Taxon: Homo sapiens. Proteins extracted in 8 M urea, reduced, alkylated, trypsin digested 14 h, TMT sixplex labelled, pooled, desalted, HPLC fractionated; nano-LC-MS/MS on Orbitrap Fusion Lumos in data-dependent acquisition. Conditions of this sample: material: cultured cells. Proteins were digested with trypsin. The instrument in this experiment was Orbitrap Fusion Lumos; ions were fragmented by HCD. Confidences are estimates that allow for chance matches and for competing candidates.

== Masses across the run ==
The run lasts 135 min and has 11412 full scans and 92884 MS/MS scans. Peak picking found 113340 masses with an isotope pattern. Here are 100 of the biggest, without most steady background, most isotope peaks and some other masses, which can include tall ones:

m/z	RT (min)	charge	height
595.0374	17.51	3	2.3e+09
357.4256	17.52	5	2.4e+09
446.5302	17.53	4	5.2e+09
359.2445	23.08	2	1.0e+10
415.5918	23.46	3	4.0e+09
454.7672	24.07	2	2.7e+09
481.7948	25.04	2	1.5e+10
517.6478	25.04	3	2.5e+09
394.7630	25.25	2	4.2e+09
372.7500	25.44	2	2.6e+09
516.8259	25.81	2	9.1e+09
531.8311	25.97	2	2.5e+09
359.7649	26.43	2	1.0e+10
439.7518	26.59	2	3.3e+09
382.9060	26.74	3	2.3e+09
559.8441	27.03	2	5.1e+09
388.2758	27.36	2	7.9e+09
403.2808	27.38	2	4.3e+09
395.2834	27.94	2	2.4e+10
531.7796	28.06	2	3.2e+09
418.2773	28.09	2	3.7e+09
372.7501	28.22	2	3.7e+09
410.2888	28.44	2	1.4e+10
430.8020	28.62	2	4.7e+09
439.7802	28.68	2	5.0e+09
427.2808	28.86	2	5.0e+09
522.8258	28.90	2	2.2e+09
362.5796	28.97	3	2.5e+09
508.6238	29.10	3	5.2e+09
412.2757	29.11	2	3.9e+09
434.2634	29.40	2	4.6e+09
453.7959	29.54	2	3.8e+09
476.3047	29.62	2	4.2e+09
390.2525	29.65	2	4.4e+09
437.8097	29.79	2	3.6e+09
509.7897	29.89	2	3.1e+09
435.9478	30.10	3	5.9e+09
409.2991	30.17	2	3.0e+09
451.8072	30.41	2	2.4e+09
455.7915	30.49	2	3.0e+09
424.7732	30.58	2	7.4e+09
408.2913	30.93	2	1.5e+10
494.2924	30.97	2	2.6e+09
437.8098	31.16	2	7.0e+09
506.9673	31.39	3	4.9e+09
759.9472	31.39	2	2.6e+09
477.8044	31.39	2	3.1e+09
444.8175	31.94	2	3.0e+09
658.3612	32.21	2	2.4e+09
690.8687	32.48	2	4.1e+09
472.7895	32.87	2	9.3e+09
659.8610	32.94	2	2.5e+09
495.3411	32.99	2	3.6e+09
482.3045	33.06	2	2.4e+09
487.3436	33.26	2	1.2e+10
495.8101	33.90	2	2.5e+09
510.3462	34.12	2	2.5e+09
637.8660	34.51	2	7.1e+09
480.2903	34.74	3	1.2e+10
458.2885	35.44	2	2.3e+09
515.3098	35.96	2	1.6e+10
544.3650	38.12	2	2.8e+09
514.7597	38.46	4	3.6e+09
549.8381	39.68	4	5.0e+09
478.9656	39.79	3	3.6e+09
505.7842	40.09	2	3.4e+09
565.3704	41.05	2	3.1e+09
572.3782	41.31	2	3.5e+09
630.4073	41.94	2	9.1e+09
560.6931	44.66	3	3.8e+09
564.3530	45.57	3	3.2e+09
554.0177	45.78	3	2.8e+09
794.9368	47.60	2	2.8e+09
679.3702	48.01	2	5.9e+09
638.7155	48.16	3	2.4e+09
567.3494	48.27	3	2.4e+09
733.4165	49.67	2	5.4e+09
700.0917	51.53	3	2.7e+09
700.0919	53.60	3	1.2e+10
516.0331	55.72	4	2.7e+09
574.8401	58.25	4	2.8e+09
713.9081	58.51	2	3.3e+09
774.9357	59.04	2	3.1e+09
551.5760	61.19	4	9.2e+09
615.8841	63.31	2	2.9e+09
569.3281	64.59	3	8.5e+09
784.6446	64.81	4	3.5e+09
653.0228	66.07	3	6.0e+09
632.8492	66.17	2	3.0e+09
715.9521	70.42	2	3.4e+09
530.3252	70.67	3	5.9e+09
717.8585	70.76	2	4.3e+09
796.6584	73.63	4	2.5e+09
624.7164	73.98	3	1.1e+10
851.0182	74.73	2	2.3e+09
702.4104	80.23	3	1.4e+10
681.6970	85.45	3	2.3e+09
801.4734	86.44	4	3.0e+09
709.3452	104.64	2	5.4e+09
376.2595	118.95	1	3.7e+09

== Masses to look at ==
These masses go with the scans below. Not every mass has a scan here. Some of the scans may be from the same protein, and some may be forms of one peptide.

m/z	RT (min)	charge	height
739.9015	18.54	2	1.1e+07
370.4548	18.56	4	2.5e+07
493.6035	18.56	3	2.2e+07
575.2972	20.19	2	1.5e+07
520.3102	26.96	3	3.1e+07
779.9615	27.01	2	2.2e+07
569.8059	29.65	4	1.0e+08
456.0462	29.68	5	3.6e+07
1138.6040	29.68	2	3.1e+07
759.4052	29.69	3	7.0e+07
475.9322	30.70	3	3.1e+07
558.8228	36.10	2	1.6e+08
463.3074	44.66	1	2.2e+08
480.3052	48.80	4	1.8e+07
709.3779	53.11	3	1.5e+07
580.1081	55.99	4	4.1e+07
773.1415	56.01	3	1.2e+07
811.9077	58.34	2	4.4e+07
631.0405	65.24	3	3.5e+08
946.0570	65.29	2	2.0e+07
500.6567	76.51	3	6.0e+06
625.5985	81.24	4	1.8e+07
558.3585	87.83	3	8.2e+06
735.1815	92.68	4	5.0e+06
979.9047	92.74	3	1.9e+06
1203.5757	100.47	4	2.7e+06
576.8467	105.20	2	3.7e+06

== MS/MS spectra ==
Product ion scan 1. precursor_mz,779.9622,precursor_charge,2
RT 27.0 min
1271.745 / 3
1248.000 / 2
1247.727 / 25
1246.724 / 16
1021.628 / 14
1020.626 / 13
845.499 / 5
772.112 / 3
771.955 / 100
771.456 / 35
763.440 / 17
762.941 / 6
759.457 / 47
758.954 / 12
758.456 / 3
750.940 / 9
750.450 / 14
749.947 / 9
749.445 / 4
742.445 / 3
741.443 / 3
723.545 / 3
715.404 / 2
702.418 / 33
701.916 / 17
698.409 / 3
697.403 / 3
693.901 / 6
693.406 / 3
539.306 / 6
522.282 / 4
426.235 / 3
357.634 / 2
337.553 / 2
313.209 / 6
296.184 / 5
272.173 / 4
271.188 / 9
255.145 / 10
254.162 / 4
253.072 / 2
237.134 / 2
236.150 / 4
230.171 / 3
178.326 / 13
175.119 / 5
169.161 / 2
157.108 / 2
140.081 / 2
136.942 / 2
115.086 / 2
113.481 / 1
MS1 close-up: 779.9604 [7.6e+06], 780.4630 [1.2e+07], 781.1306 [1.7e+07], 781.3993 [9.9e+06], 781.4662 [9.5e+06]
Call: RRPEPIIPVTQPR (very high, 99%)
Annotation:
157.108	y_1-H2O
175.119	y_1
254.162	y_2-H2O
255.145	y_2-NH3
272.173	y_2
296.184	b_2-NH3
313.209	b_2
426.235	PVTQ internal
522.282	b_4-NH3
539.306	b_4
693.406	y_12-NH3++
697.403	y_6
701.916	y_12++
749.445	b_6
771.456	parent-NH3++
845.499	b_7-NH3
1020.626	y_9
1021.628	y_9 iso1
1246.724	y_11

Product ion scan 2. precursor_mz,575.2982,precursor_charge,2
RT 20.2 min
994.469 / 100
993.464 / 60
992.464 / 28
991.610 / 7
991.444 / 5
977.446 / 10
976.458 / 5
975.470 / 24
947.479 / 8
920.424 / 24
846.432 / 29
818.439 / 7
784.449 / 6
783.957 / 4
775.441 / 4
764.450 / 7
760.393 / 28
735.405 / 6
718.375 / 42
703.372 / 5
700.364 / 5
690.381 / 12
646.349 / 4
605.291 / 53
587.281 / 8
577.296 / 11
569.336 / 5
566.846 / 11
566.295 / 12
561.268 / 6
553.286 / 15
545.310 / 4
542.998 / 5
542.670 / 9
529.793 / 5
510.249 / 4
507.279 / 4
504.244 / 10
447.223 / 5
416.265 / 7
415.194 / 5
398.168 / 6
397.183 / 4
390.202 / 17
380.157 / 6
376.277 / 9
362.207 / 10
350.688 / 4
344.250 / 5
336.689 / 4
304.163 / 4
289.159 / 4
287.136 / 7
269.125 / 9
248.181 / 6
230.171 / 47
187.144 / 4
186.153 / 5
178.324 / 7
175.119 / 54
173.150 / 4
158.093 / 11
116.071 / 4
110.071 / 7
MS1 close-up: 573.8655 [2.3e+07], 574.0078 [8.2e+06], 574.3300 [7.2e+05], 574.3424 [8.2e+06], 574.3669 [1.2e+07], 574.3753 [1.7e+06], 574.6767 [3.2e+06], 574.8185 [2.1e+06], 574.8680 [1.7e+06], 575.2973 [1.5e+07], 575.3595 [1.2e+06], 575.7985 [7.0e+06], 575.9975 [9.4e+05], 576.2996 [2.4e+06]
Call: (+229.16)-C(+57.02)GGTLQER (very high, 99%)
Annotation:
158.093	y_1-NH3
175.119	y_1
230.171	tag ion
287.136	y_2-NH3
304.163	y_2
362.207	a_1
390.202	b_1
415.194	y_3-NH3
447.223	b_2
504.244	b_3
545.310	y_4
566.295	parent-H2O++
577.296	a_4
587.281	b_4-H2O
605.291	b_4
646.349	y_5
690.381	a_5
700.364	b_5-H2O
703.372	y_6
718.375	b_5
760.393	y_7
818.439	a_6
846.432	b_6
947.479	a_7
975.470	b_7

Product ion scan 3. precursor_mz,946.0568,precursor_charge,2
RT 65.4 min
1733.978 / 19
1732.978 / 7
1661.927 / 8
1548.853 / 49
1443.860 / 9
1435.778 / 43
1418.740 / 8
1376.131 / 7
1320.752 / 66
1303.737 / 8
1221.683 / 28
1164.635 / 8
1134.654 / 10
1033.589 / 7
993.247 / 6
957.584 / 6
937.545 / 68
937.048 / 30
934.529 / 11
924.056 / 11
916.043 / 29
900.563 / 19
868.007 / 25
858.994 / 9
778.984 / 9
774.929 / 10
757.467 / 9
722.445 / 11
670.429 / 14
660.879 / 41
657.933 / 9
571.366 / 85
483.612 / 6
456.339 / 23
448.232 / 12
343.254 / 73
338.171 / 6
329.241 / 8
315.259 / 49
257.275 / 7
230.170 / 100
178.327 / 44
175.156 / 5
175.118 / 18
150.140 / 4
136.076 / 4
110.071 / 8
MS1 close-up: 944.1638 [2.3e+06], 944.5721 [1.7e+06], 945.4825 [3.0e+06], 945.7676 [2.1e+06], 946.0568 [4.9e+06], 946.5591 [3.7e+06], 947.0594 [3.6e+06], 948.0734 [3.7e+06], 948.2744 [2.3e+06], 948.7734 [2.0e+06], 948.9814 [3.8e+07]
Call: (+229.16)-IIDVSTVK(+229.16)ELC(+57.02)R (very high, 99%)
Annotation:
175.118	y_1
230.170	tag ion
315.259	a_1
343.254	b_1
448.232	y_3
456.339	b_2
571.366	b_3
657.933	b_8++
660.879	y_9++
670.429	b_4
722.445	b_9++
757.467	b_5
774.929	y_11++
778.984	b_10++
858.994	b_11++
934.529	y_5
937.048	parent-H2O++
937.545	parent-NH3++
957.584	b_7
1033.589	y_6
1134.654	y_7
1221.683	y_8
1303.737	y_9-NH3
1320.752	y_9
1418.740	y_10-NH3
1435.778	y_10
1443.860	b_9
1548.853	y_11

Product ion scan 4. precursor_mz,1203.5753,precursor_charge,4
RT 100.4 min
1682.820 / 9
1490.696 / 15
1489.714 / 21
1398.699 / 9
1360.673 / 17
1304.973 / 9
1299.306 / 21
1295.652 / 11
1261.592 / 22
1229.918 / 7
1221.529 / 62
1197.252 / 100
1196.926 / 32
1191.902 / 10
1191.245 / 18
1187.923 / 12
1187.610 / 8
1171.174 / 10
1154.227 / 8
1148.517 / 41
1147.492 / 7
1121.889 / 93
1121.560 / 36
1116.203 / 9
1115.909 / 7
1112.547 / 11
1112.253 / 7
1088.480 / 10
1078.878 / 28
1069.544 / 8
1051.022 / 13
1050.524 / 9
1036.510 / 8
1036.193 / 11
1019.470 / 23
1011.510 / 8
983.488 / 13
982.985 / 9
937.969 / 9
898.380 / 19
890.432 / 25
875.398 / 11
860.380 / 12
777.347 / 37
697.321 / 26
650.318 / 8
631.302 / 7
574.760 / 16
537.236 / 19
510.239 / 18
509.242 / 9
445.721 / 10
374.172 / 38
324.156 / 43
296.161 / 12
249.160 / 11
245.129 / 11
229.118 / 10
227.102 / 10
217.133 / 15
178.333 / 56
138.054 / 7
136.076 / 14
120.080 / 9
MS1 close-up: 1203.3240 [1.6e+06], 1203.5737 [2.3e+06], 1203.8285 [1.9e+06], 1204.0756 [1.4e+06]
Call: (+229.16)-DTSEDIEELVEPVAAHGPK(+229.16)IEEEEQEPEPPEPFEYIDD isolated at M+2 (high, 90%)
Annotation:
120.080	imm(F)
136.076	imm(Y)
324.156	PEP internal
374.172	EPF internal
537.236	PFEY internal
650.318	PFEYI internal
697.321	PPEPFE internal
777.347	b_5
890.432	b_6
898.380	y_7
982.985	b_16++
983.488	b_16++ iso1
1011.510	b_17++
1019.470	b_7
1051.022	b_18-H2O++
1121.560	b_26+++
1121.889	b_26+++ iso1
1148.517	b_8
1196.926	b_28+++
1197.252	b_28+++ iso1
1221.529	y_10
1261.592	b_9
1360.673	b_10
1489.714	b_11

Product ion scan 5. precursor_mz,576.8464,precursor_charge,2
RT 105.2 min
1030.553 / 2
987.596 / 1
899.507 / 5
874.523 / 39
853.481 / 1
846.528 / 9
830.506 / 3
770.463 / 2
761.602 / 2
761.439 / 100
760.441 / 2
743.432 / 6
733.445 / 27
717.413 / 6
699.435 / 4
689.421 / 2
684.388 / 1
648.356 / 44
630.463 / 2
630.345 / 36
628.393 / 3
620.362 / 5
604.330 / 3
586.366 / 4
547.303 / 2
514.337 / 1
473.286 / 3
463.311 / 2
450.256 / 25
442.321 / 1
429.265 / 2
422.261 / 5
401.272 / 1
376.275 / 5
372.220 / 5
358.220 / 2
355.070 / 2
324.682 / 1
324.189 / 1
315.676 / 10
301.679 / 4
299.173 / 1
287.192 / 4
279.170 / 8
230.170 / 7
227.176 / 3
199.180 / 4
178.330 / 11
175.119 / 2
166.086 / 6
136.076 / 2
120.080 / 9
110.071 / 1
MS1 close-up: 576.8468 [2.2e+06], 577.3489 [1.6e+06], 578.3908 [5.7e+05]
Call: (+229.16)-GYPTLLLF (very high, 99%)
Annotation:
120.080	imm(F)
136.076	imm(Y)
166.086	y_1
199.180	LL-CO internal
227.176	LL internal
230.170	tag ion
279.170	y_2
287.192	b_1
422.261	a_2
450.256	b_2
547.303	b_3
620.362	a_4
630.345	b_4-H2O
648.356	b_4
733.445	a_5
743.432	b_5-H2O
761.439	b_5
846.528	a_6
874.523	b_6

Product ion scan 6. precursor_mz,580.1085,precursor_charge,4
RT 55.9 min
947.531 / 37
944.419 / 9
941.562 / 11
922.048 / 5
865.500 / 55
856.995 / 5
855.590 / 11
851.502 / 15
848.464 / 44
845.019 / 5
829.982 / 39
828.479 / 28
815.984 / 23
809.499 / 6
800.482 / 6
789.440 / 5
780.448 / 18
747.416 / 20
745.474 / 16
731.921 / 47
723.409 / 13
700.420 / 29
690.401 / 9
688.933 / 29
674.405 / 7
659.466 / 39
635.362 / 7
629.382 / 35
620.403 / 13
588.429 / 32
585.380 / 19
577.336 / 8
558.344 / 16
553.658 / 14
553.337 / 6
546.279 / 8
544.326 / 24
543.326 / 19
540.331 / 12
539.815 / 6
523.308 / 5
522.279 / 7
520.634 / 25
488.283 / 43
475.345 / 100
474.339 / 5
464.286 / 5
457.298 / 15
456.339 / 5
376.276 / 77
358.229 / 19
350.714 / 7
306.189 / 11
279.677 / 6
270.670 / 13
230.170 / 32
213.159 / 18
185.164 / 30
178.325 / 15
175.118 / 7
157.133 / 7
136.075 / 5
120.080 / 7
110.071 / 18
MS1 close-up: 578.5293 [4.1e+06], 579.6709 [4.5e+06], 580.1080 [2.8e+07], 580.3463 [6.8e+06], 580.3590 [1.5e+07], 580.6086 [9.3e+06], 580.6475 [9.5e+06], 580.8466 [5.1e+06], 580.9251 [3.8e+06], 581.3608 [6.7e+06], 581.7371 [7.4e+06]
Call: (+229.16)-QVTAAQLHLRDPVAIVK(+229.16) (very high, 99%)
Annotation:
110.071	imm(H)
185.164	IV-CO internal
213.159	IV internal
230.170	tag ion
358.229	b_1
376.276	y_1
457.298	b_2
475.345	y_2
488.283	b_11+++
520.634	b_12+++
522.279	HLRD internal
539.815	b_8++
540.331	b_3-H2O
553.658	b_13+++
558.344	b_3
577.336	b_14+++
588.429	y_3
620.403	y_9++
629.382	b_4
659.466	y_4
674.405	b_10++
688.933	y_10++
700.420	b_5
723.409	b_11-NH3++
731.921	b_11++
745.474	y_11++
780.448	b_12++
800.482	a_6
809.499	y_12++
828.479	b_6
829.982	b_13++
845.019	y_13++
855.590	y_6
856.995	b_14-NH3++
865.500	b_14++
922.048	b_15++
941.562	b_7

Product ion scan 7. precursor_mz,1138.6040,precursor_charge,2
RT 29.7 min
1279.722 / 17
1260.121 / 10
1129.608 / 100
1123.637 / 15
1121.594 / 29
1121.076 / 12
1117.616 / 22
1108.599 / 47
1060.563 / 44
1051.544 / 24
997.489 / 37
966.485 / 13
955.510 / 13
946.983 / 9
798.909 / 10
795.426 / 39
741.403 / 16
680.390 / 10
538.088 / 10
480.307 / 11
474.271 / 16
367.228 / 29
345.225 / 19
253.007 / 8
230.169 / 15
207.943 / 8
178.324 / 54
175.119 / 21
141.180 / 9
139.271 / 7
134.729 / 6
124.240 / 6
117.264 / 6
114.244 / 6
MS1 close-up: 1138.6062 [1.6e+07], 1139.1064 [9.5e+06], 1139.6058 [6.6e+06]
Call: (+229.16)-HIAEDSDRK(+229.16)YEEVAR (very high, 99%)
Annotation:
175.119	y_1
230.169	tag ion
345.225	y_3
367.228	b_1
474.271	y_4
480.307	b_2
680.390	b_4
741.403	y_10++
795.426	b_5
798.909	y_11++
946.983	y_14-NH3++
955.510	y_14++
966.485	b_12++
997.489	b_7
1051.544	b_14++
1123.637	y_7
1129.608	parent-H2O++
1279.722	y_8

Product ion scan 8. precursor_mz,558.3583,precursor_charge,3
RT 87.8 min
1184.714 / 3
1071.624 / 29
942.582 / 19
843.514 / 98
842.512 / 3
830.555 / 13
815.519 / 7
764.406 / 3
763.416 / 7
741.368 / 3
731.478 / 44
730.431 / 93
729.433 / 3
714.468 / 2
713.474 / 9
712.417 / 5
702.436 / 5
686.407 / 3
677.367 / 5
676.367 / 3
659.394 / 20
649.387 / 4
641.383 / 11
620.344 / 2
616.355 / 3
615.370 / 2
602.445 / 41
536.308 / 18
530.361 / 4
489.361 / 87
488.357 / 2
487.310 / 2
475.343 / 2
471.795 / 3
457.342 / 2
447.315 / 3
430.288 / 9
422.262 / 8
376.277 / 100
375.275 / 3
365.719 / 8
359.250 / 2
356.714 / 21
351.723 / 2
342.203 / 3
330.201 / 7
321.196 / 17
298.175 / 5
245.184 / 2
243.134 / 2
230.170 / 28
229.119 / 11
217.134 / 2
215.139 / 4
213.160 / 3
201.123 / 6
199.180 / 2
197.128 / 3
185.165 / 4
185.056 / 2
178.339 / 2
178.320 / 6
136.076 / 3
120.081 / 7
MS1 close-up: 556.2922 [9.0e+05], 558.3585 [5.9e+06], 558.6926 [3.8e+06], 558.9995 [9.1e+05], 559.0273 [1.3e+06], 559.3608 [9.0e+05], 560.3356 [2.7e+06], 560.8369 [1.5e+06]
Call: (+229.16)-ALC(+57.02)RLVELLK(+229.16) (moderate, 75%)
Annotation:
185.165	LV-CO internal
201.123	VE-CO internal
213.160	LV internal
215.139	EL-CO internal
229.119	VE internal
230.170	tag ion
243.134	EL internal
245.184	y_2++
342.203	LVE internal
356.714	b_4-H2O++
359.250	y_1-NH3
365.719	b_4++
376.277	y_1
422.262	b_5++
471.795	b_6++
489.361	y_2
536.308	b_7++
602.445	y_3
649.387	b_9++
702.436	a_4
712.417	b_4-H2O
713.474	y_4-H2O
714.468	y_4-NH3
730.431	b_4
731.478	y_4
815.519	a_5
830.555	y_5
843.514	b_5
942.582	b_6
1071.624	b_7
1184.714	b_8

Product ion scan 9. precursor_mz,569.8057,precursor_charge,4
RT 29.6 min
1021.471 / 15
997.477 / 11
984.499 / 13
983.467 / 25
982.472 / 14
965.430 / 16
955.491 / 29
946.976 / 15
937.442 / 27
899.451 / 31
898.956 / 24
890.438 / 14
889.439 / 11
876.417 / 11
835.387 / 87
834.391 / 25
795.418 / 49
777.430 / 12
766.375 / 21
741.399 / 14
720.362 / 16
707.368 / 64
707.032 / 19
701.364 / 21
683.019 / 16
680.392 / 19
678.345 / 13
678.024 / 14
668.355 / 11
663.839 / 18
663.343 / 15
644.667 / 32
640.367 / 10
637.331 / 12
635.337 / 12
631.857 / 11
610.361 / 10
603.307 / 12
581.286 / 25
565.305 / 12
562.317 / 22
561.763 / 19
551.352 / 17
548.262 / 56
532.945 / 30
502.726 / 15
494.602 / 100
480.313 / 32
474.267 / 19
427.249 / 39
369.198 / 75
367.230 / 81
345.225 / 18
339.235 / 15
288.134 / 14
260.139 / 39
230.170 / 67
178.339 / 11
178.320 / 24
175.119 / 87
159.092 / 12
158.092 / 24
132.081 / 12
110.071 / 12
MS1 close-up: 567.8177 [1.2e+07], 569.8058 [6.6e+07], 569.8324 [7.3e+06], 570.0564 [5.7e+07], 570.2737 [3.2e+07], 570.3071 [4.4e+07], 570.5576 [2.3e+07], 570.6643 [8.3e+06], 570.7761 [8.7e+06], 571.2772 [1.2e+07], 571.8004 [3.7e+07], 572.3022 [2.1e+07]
The same neutral mass as scan 7, at another charge and at about the same time. Recurring here: that scan's b_4, b_5, b_7, y_1, y_3, y_4, y_10++ and y_14++.
Call: (+229.16)-HIAEDSDRK(+229.16)YEEVAR (very high, 99%)
Annotation:
110.071	imm(H)
158.092	y_1-NH3
175.119	y_1
230.170	tag ion
339.235	a_1
345.225	y_3
367.230	b_1
427.249	y_8+++
474.267	y_4
480.313	b_2
494.602	y_10+++
532.945	y_11+++
551.352	b_3
562.317	y_7++
565.305	parent-H2O++++
603.307	y_5
631.857	y_8-NH3++
637.331	y_14+++
640.367	y_8++
644.667	b_12+++
680.392	b_4
701.364	b_14+++
741.399	y_10++
766.375	y_6
795.418	b_5
890.438	y_13-NH3++
898.956	y_13++
899.451	y_13++ iso1
946.976	y_14-NH3++
955.491	y_14++
997.477	b_7

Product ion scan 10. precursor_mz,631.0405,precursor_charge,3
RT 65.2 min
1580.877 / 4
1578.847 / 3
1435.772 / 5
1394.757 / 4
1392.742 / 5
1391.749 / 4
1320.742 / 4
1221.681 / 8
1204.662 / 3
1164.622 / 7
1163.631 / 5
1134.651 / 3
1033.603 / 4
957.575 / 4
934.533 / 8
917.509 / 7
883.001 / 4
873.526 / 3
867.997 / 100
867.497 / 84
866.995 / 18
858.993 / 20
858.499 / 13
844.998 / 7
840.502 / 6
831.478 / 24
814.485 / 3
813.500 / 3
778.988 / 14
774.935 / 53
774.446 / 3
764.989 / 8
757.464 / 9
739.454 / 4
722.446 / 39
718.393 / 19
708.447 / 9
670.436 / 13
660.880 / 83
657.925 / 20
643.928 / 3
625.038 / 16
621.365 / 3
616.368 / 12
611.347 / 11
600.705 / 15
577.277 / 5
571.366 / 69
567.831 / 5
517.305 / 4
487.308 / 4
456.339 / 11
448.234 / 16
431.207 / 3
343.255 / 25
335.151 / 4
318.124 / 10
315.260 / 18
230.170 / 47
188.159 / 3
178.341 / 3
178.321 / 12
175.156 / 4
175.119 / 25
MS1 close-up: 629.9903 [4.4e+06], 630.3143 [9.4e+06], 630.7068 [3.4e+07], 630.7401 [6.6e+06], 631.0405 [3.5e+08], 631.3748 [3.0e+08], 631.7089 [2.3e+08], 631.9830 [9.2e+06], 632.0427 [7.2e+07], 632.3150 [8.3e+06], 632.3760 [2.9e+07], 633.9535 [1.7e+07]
Same neutral mass as scan 3, in a different charge state and at about the same time. Recurring here: scan 3's y_5, y_6, y_7, y_8, y_9, y_9++, y_10 and y_11++.
Call: (+229.16)-IIDVSTVK(+229.16)ELC(+57.02)R (very high, 99%)
Annotation:
175.119	y_1
230.170	tag ion
315.260	a_1
318.124	y_2-NH3
335.151	y_2
343.255	b_1
431.207	y_3-NH3
448.234	y_3
456.339	b_2
487.308	K(+229.16)E internal
517.305	y_6++
567.831	y_7++
571.366	b_3
577.277	y_4
611.347	y_8++
625.038	parent-H2O+++
657.925	b_8++
660.880	y_9++
670.436	b_4
718.393	y_10++
722.446	b_9++
739.454	b_5-H2O
757.464	b_5
774.935	y_11++
778.988	b_10++
840.502	b_6-H2O
917.509	y_5-NH3
934.533	y_5
957.575	b_7
1033.603	y_6
1134.651	y_7
1204.662	y_8-NH3
1221.681	y_8
1320.742	y_9
1435.772	y_10

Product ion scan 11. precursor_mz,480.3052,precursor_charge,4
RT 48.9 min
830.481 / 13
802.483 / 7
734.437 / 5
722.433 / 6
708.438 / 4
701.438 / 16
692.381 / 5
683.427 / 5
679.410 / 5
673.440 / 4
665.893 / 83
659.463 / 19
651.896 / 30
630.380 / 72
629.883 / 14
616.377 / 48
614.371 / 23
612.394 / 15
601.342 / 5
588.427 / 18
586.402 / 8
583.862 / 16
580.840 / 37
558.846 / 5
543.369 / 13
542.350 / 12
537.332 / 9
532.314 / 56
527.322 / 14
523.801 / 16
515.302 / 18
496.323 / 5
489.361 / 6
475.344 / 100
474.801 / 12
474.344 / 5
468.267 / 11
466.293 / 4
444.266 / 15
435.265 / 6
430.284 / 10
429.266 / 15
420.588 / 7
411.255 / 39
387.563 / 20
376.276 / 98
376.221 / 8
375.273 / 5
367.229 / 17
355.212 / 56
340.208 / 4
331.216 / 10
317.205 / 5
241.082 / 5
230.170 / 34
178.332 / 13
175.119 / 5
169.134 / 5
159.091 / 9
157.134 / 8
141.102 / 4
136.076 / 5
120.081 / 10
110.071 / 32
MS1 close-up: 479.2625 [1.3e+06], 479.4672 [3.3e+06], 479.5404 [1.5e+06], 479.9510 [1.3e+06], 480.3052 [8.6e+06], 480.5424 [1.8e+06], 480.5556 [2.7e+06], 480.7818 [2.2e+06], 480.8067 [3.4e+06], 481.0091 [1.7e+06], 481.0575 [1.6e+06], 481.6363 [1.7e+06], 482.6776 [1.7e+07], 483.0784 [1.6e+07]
Compared with scan 6, this peptide measures about 399.21 Da lighter. Recurring here: scan 6's y_1, y_2, y_3 and y_4. Shifted by that mass, divided by the ion's charge: scan 6's b_6 to 429.266 (b_2 here), b_7 to 542.350 (b_3 here), b_8++ to 340.208 (b_4++ here), b_10++ to 474.801 (b_6++ here), b_11++ to 532.314 (b_7++ here).
Call: (+229.16)-AQLHLRDPVAIVK(+229.16) (very high, 99%)
Annotation:
110.071	imm(H)
230.170	tag ion
340.208	b_4++
355.212	b_7+++
376.276	y_1
387.563	b_8+++
411.255	b_2-H2O
420.588	b_9+++
429.266	b_2
444.266	b_10+++
474.801	b_6++
475.344	y_2
523.801	b_7-NH3++
532.314	b_7++
542.350	b_3
580.840	b_8++
588.427	y_3
630.380	b_9++
659.463	y_4
665.893	b_10++
679.410	b_4
722.433	b_11++

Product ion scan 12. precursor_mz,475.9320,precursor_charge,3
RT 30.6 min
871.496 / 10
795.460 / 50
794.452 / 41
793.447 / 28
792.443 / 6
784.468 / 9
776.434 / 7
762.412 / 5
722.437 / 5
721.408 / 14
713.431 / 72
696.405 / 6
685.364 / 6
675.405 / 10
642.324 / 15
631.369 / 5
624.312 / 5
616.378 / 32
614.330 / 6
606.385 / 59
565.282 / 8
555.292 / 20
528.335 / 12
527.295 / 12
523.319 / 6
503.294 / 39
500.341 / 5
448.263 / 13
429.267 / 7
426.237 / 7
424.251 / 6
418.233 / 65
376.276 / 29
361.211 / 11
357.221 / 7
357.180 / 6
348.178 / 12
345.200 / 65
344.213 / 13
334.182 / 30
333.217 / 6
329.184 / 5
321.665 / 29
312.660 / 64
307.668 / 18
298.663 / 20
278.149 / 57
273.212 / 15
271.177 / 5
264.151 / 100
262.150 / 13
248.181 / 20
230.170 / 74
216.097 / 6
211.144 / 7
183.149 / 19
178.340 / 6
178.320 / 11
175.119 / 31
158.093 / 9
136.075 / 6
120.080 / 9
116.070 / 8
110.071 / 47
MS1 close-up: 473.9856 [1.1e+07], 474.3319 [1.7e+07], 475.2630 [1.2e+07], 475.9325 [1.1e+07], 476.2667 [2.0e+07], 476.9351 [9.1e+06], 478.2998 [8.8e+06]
Call: (+229.16)-MGHSAPLTNIR (very high, 99%)
Annotation:
110.071	imm(H)
158.093	y_1-NH3
175.119	y_1
183.149	PL-CO internal
211.144	PL internal
216.097	TN internal
230.170	tag ion
271.177	y_2-NH3
278.149	b_3++
312.660	b_4-H2O++
321.665	b_4++
329.184	LTN internal
333.217	a_1
348.178	b_5-H2O++
357.180	b_5++
357.221	y_6++
361.211	b_1
418.233	b_2
426.237	PLTN internal
503.294	y_4
527.295	a_3
555.292	b_3
614.330	a_4
616.378	y_5
624.312	b_4-H2O
642.324	b_4
696.405	y_6-NH3
713.431	y_6
784.468	y_7
871.496	y_8

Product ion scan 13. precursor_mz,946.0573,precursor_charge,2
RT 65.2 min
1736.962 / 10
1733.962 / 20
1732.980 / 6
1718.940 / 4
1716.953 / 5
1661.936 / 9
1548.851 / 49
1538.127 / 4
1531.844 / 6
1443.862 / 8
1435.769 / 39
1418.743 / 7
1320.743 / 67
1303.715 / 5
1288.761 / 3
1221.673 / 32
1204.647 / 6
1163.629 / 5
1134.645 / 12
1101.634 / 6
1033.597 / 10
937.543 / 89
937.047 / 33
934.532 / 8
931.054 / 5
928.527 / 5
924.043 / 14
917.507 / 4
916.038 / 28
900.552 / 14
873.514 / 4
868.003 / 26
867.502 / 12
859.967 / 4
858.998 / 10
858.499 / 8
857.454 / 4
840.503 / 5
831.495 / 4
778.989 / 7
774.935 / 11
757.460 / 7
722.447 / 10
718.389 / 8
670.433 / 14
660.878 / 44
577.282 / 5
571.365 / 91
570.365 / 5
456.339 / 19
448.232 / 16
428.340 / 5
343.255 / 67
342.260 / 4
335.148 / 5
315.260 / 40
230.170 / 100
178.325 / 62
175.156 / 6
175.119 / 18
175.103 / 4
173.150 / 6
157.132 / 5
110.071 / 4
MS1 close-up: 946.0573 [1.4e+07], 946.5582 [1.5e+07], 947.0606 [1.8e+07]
Same neutral mass as scan 10, in a different charge state and at about the same time. The peaks in common include that scan's y_6, y_7, y_8, y_9, y_9++, y_10, y_10++ and y_11++.
Call: (+229.16)-IIDVSTVK(+229.16)ELC(+57.02)R (very high, 99%)
Annotation:
175.119	y_1
230.170	tag ion
315.260	a_1
335.148	y_2
343.255	b_1
428.340	a_2
448.232	y_3
456.339	b_2
571.365	b_3
577.282	y_4
660.878	y_9++
670.433	b_4
718.389	y_10++
722.447	b_9++
757.460	b_5
774.935	y_11++
778.989	b_10++
840.503	b_6-H2O
858.499	b_6
858.998	b_11++
917.507	y_5-NH3
934.532	y_5
937.047	parent-H2O++
937.543	parent-NH3++
1033.597	y_6
1134.645	y_7
1204.647	y_8-NH3
1221.673	y_8
1303.715	y_9-NH3
1320.743	y_9
1418.743	y_10-NH3
1435.769	y_10
1443.862	b_9
1531.844	y_11-NH3
1548.851	y_11

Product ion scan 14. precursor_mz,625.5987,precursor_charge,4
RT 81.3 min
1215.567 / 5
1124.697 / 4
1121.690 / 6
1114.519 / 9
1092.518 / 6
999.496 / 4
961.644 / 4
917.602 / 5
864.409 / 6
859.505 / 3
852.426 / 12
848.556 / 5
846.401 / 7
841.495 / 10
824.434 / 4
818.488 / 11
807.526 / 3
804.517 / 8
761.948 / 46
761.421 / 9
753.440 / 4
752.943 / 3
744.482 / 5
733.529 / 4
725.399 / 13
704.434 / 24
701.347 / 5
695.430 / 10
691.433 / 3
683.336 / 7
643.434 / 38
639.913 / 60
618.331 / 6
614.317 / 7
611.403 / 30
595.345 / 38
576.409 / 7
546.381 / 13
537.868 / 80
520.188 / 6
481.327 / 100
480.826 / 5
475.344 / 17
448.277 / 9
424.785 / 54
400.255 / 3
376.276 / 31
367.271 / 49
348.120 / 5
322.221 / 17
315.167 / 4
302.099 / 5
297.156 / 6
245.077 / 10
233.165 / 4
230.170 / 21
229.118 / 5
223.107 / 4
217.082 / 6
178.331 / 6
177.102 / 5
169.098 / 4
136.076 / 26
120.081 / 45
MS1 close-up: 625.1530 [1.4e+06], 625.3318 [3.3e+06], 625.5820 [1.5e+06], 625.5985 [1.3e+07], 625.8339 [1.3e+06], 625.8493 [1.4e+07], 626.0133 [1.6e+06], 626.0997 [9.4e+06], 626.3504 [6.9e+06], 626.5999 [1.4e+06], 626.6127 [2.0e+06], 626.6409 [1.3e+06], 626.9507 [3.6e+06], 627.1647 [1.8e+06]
Call: unknown

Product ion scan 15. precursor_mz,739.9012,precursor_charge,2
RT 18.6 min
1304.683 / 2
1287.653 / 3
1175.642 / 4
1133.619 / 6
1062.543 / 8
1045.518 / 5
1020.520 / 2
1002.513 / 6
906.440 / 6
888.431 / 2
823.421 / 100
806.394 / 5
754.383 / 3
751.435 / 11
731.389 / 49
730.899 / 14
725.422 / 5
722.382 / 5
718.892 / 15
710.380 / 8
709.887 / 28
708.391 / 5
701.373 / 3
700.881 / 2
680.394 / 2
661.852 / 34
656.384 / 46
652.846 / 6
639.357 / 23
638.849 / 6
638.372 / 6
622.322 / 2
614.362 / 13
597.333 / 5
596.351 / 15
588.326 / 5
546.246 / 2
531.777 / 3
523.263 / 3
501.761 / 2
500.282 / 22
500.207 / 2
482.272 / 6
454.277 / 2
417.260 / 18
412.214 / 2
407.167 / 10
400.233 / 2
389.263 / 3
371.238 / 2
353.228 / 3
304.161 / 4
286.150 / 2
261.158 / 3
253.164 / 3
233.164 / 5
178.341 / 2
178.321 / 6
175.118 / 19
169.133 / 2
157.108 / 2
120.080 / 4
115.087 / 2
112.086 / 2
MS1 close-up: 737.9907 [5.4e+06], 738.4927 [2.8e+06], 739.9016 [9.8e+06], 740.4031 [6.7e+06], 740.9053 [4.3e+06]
Call: FLRPGHDPVRER (very high, 99%)
Annotation:
112.086	imm(R-NH3)
120.080	imm(F)
157.108	y_1-H2O
175.118	y_1
233.164	a_2
261.158	b_2
286.150	y_2-H2O
304.161	y_2
353.228	PVR internal
389.263	a_3
400.233	b_3-NH3
407.167	PGHD internal
412.214	b_7++
417.260	b_3
482.272	PVRE internal
501.761	b_9-NH3++
523.263	y_9-NH3++
531.777	y_9++
588.326	b_10++
638.372	y_5-H2O
639.357	y_5-NH3
652.846	b_11++
656.384	y_5
680.394	a_6
708.391	b_6
730.899	parent-H2O++
731.389	parent-NH3++
754.383	y_6-NH3
806.394	b_7-NH3
823.421	b_7
1002.513	b_9-NH3
1045.518	y_9-NH3
1062.543	y_9
1175.642	b_10
1287.653	b_11-NH3
1304.683	b_11

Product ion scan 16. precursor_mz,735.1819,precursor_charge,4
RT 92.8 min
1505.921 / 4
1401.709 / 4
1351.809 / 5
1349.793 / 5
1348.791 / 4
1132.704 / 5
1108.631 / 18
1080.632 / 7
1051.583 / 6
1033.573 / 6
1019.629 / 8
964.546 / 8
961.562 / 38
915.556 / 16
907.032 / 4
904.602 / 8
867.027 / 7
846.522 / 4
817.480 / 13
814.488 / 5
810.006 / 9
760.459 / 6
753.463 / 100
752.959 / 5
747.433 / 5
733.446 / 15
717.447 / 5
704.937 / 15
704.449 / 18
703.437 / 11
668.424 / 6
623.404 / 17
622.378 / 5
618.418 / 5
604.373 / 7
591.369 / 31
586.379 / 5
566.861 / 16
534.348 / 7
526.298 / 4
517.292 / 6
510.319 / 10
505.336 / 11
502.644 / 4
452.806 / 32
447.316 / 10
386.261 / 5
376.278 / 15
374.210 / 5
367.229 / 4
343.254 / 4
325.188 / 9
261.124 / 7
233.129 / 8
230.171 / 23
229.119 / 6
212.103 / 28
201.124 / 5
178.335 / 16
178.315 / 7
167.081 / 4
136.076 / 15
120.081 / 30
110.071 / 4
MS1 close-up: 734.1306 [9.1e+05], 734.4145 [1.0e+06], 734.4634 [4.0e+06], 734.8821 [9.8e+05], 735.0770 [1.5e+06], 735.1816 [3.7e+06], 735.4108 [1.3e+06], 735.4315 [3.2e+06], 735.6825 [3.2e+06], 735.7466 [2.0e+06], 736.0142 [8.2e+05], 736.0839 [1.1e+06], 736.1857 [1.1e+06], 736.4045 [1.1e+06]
Call: FK(+229.16)LDLDFPNLPYLLDGK(+229.16)NK(+229.16) (very high, 99%)
Annotation:
120.081	imm(F)
136.076	imm(Y)
201.124	LD-CO internal
212.103	PN internal
229.119	LD internal
230.171	tag ion
233.129	PY-CO internal
261.124	PY internal
325.188	PNL internal
367.229	b_4++
374.210	LPY internal
376.278	y_1
452.806	y_4++
502.644	y_9+++
505.336	b_2
510.319	y_5++
566.861	y_6++
586.379	K(+229.16)LD internal
618.418	b_3
623.404	y_7++
704.937	y_8++
733.446	b_4
753.463	y_9++
810.006	y_10++
867.027	y_11++
904.602	y_4
907.032	y_12-NH3++
915.556	y_12++
961.562	b_6
1019.629	y_5
1080.632	a_7
1108.631	b_7
1505.921	y_9

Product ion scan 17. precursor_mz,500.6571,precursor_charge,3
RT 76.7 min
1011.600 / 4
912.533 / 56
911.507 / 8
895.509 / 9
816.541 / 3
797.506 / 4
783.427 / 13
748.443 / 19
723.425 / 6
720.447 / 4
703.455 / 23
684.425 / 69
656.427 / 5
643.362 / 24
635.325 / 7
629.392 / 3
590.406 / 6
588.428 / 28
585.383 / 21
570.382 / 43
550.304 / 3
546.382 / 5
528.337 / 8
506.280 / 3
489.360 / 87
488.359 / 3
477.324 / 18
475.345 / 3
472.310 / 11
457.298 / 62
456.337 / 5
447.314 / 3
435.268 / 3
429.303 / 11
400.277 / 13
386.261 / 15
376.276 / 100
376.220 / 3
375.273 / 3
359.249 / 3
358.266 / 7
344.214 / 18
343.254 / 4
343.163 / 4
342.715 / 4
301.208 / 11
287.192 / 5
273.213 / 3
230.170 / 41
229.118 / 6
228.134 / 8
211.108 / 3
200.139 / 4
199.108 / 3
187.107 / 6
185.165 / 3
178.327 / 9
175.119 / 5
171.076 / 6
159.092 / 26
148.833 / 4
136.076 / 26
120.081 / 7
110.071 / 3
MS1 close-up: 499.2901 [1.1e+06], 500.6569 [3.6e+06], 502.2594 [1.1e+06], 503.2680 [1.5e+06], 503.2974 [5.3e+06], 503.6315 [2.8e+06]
Call: (+229.16)-NLLNLDVIK(+229.16) (very high, 99%)
Annotation:
200.139	LN-CO internal
228.134	LN internal
229.118	LD internal
230.170	tag ion
343.163	NLD internal
344.214	b_1
358.266	y_1-H2O
359.249	y_1-NH3
376.276	y_1
429.303	a_2
457.298	b_2
489.360	y_2
570.382	b_3
588.428	y_3
656.427	a_4
684.425	b_4
703.455	y_4
797.506	b_5
816.541	y_5
895.509	b_6-NH3
912.533	b_6
1011.600	b_7

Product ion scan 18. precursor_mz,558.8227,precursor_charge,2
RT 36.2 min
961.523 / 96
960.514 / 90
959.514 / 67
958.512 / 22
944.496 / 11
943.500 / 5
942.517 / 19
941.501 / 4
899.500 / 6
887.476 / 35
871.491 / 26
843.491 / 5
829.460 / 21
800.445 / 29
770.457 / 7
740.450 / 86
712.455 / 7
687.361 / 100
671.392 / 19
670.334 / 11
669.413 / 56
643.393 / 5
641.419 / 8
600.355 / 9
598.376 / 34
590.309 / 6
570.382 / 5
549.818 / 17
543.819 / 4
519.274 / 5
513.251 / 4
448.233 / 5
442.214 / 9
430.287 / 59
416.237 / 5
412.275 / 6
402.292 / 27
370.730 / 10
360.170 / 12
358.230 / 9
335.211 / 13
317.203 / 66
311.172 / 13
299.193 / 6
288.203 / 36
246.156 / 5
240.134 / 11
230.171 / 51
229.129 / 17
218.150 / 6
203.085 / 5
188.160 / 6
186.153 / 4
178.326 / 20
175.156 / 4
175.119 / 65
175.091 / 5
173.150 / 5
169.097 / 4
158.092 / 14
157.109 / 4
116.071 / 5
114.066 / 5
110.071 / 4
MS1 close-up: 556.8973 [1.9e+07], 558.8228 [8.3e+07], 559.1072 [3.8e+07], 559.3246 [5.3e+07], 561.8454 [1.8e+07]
Call: (+229.16)-SLPAAAMAR (very high, 99%)
Annotation:
157.109	y_1-H2O
158.092	y_1-NH3
169.097	PA internal
175.091	AM-CO internal
175.119	y_1
203.085	AM internal
229.129	y_2-NH3
230.171	tag ion
240.134	PAA internal
246.156	y_2
311.172	PAAA internal
317.203	b_1
360.170	y_3-NH3
402.292	a_2
412.275	b_2-H2O
430.287	b_2
442.214	PAAAM internal
448.233	y_4
513.251	PAAAMA internal
519.274	y_5
549.818	parent-H2O++
570.382	a_4
590.309	y_6
598.376	b_4
641.419	a_5
669.413	b_5
670.334	y_7-NH3
687.361	y_7
712.455	a_6
740.450	b_6
800.445	y_8
843.491	a_7
871.491	b_7

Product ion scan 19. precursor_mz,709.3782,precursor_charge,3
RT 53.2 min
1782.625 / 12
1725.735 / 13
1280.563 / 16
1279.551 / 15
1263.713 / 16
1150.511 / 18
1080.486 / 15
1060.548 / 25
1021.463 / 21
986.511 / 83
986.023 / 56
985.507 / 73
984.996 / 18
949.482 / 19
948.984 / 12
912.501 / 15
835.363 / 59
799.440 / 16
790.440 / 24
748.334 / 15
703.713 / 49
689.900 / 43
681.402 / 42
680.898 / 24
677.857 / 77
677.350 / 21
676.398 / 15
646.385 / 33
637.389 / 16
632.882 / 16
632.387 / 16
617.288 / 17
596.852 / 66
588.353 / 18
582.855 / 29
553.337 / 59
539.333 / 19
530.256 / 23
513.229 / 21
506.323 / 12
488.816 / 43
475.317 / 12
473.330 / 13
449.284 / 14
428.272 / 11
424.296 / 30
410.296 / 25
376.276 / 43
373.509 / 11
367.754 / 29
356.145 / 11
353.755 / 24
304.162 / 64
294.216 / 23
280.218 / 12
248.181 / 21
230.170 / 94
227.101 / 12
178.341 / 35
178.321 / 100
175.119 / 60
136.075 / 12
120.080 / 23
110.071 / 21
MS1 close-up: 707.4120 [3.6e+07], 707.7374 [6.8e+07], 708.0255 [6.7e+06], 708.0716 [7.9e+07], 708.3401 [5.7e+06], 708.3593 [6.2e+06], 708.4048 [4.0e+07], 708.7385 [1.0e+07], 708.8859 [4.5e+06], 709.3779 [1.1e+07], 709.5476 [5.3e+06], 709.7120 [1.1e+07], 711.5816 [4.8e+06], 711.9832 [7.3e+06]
Call: (+229.16)-K(+229.16)FLEESVSMSPEER (very high, 99%)
Annotation:
120.080	imm(F)
175.119	y_1
227.101	PE internal
230.170	tag ion
294.216	b_1++
304.162	y_2
356.145	PEE internal
367.754	b_2++
424.296	b_3++
488.816	b_4++
513.229	y_4-NH3
530.256	y_4
553.337	b_5++
596.852	b_6++
617.288	y_5
637.389	b_7-H2O++
646.385	b_7++
680.898	b_8-H2O++
681.402	b_8-NH3++
689.900	b_8++
703.713	parent-NH3+++
748.334	y_6
790.440	b_10-NH3++
835.363	y_7
1021.463	y_9
1150.511	y_10
1279.551	y_11
1280.563	y_11 iso1

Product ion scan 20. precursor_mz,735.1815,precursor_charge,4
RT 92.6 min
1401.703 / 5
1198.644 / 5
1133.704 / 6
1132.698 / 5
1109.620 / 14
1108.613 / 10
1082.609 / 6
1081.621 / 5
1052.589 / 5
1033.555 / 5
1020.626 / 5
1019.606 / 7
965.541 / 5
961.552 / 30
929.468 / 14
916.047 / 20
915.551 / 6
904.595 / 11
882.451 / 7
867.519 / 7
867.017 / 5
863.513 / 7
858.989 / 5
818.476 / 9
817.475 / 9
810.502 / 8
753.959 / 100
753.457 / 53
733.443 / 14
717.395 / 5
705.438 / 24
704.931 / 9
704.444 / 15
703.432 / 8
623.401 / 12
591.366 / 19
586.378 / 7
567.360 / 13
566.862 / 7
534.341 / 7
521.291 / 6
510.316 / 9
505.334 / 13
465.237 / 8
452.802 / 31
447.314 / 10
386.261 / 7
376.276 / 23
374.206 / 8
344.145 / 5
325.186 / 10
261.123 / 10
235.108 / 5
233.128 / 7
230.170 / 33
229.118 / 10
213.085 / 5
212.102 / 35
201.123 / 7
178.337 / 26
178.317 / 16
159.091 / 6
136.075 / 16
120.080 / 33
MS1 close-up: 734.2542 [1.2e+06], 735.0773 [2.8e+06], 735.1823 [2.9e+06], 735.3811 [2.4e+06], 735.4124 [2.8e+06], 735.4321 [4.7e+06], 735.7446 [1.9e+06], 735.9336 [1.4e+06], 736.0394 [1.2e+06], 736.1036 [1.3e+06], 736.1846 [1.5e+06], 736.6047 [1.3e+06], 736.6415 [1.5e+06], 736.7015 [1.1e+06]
The same precursor as scan 16 and at about the same time. Recurring here: that scan's y_4++, y_5++, y_6++, y_7++, y_8++, y_9++, y_11++ and y_12++.
Call: FK(+229.16)LDLDFPNLPYLLDGK(+229.16)NK(+229.16) (very high, 99%)
Annotation:
120.080	imm(F)
136.075	imm(Y)
230.170	tag ion
325.186	PNL internal
344.145	DLD internal
374.206	LPY internal
376.276	y_1
452.802	y_4++
505.334	b_2
510.316	y_5++
566.862	y_6++
586.378	K(+229.16)LD internal
623.401	y_7++
704.931	y_8++
733.443	b_4
753.457	y_9++
867.017	y_11++
867.519	y_11++ iso1
904.595	y_4
915.551	y_12++
961.552	b_6
1108.613	b_7
1109.620	b_7 iso1
1132.698	y_6
1133.704	y_6 iso1

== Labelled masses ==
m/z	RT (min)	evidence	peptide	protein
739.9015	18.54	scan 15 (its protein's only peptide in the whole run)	FLRPGHDPVRER	LLGL2 (rests on one peptide)
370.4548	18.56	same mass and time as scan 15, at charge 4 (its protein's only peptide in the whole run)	FLRPGHDPVRER	LLGL2 (rests on one peptide)
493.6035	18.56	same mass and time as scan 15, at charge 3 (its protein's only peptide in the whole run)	FLRPGHDPVRER	LLGL2 (rests on one peptide)
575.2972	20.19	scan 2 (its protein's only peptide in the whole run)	(+229.16)-C(+57.02)GGTLQER	SDE2 (rests on one peptide)
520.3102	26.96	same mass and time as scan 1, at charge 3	RRPEPIIPVTQPR	SYMPK
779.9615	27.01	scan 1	RRPEPIIPVTQPR	SYMPK
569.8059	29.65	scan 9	(+229.16)-HIAEDSDRK(+229.16)YEEVAR	TPM2
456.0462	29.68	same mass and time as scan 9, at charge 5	(+229.16)-HIAEDSDRK(+229.16)YEEVAR	TPM2
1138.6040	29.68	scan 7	(+229.16)-HIAEDSDRK(+229.16)YEEVAR	TPM2
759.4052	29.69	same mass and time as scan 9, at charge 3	(+229.16)-HIAEDSDRK(+229.16)YEEVAR	TPM2
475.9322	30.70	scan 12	(+229.16)-MGHSAPLTNIR	WDR36
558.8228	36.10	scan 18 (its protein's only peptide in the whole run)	(+229.16)-SLPAAAMAR	SF1 (or a close relative) (rests on one peptide)
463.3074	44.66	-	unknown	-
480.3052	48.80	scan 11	(+229.16)-AQLHLRDPVAIVK(+229.16)	MRPL13
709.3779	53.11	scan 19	(+229.16)-K(+229.16)FLEESVSMSPEER	UCHL3
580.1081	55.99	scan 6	(+229.16)-QVTAAQLHLRDPVAIVK(+229.16)	MRPL13
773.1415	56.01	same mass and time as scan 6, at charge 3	(+229.16)-QVTAAQLHLRDPVAIVK(+229.16)	MRPL13
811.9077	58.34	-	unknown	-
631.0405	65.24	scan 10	(+229.16)-IIDVSTVK(+229.16)ELC(+57.02)R	REXO2
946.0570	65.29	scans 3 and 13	(+229.16)-IIDVSTVK(+229.16)ELC(+57.02)R	REXO2
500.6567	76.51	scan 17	(+229.16)-NLLNLDVIK(+229.16)	WDR36
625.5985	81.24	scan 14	unknown	-
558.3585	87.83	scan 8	(+229.16)-ALC(+57.02)RLVELLK(+229.16) (uncertain)	WASHC4, if the peptide is right
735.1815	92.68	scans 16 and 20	FK(+229.16)LDLDFPNLPYLLDGK(+229.16)NK(+229.16)	GSTM3
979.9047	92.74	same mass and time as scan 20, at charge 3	FK(+229.16)LDLDFPNLPYLLDGK(+229.16)NK(+229.16)	GSTM3
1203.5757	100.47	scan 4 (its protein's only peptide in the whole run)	(+229.16)-DTSEDIEELVEPVAAHGPK(+229.16)IEEEEQEPEPPEPFEYIDD isolated at M+2	PSMD1 (rests on one peptide)
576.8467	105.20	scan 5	(+229.16)-GYPTLLLF	TXNDC5

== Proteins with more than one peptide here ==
- Scans 6 and 11: 2 peptides of Large ribosomal subunit protein uL13m (MRPL13, Q9BYD1). These scans cover residues 89-105 of its 178 residues.
- Scans 12 and 17: 2 peptides of WD repeat-containing protein 36 (WDR36, Q8NI36). These scans cover residues 320-330 and 708-716 of its 895 residues.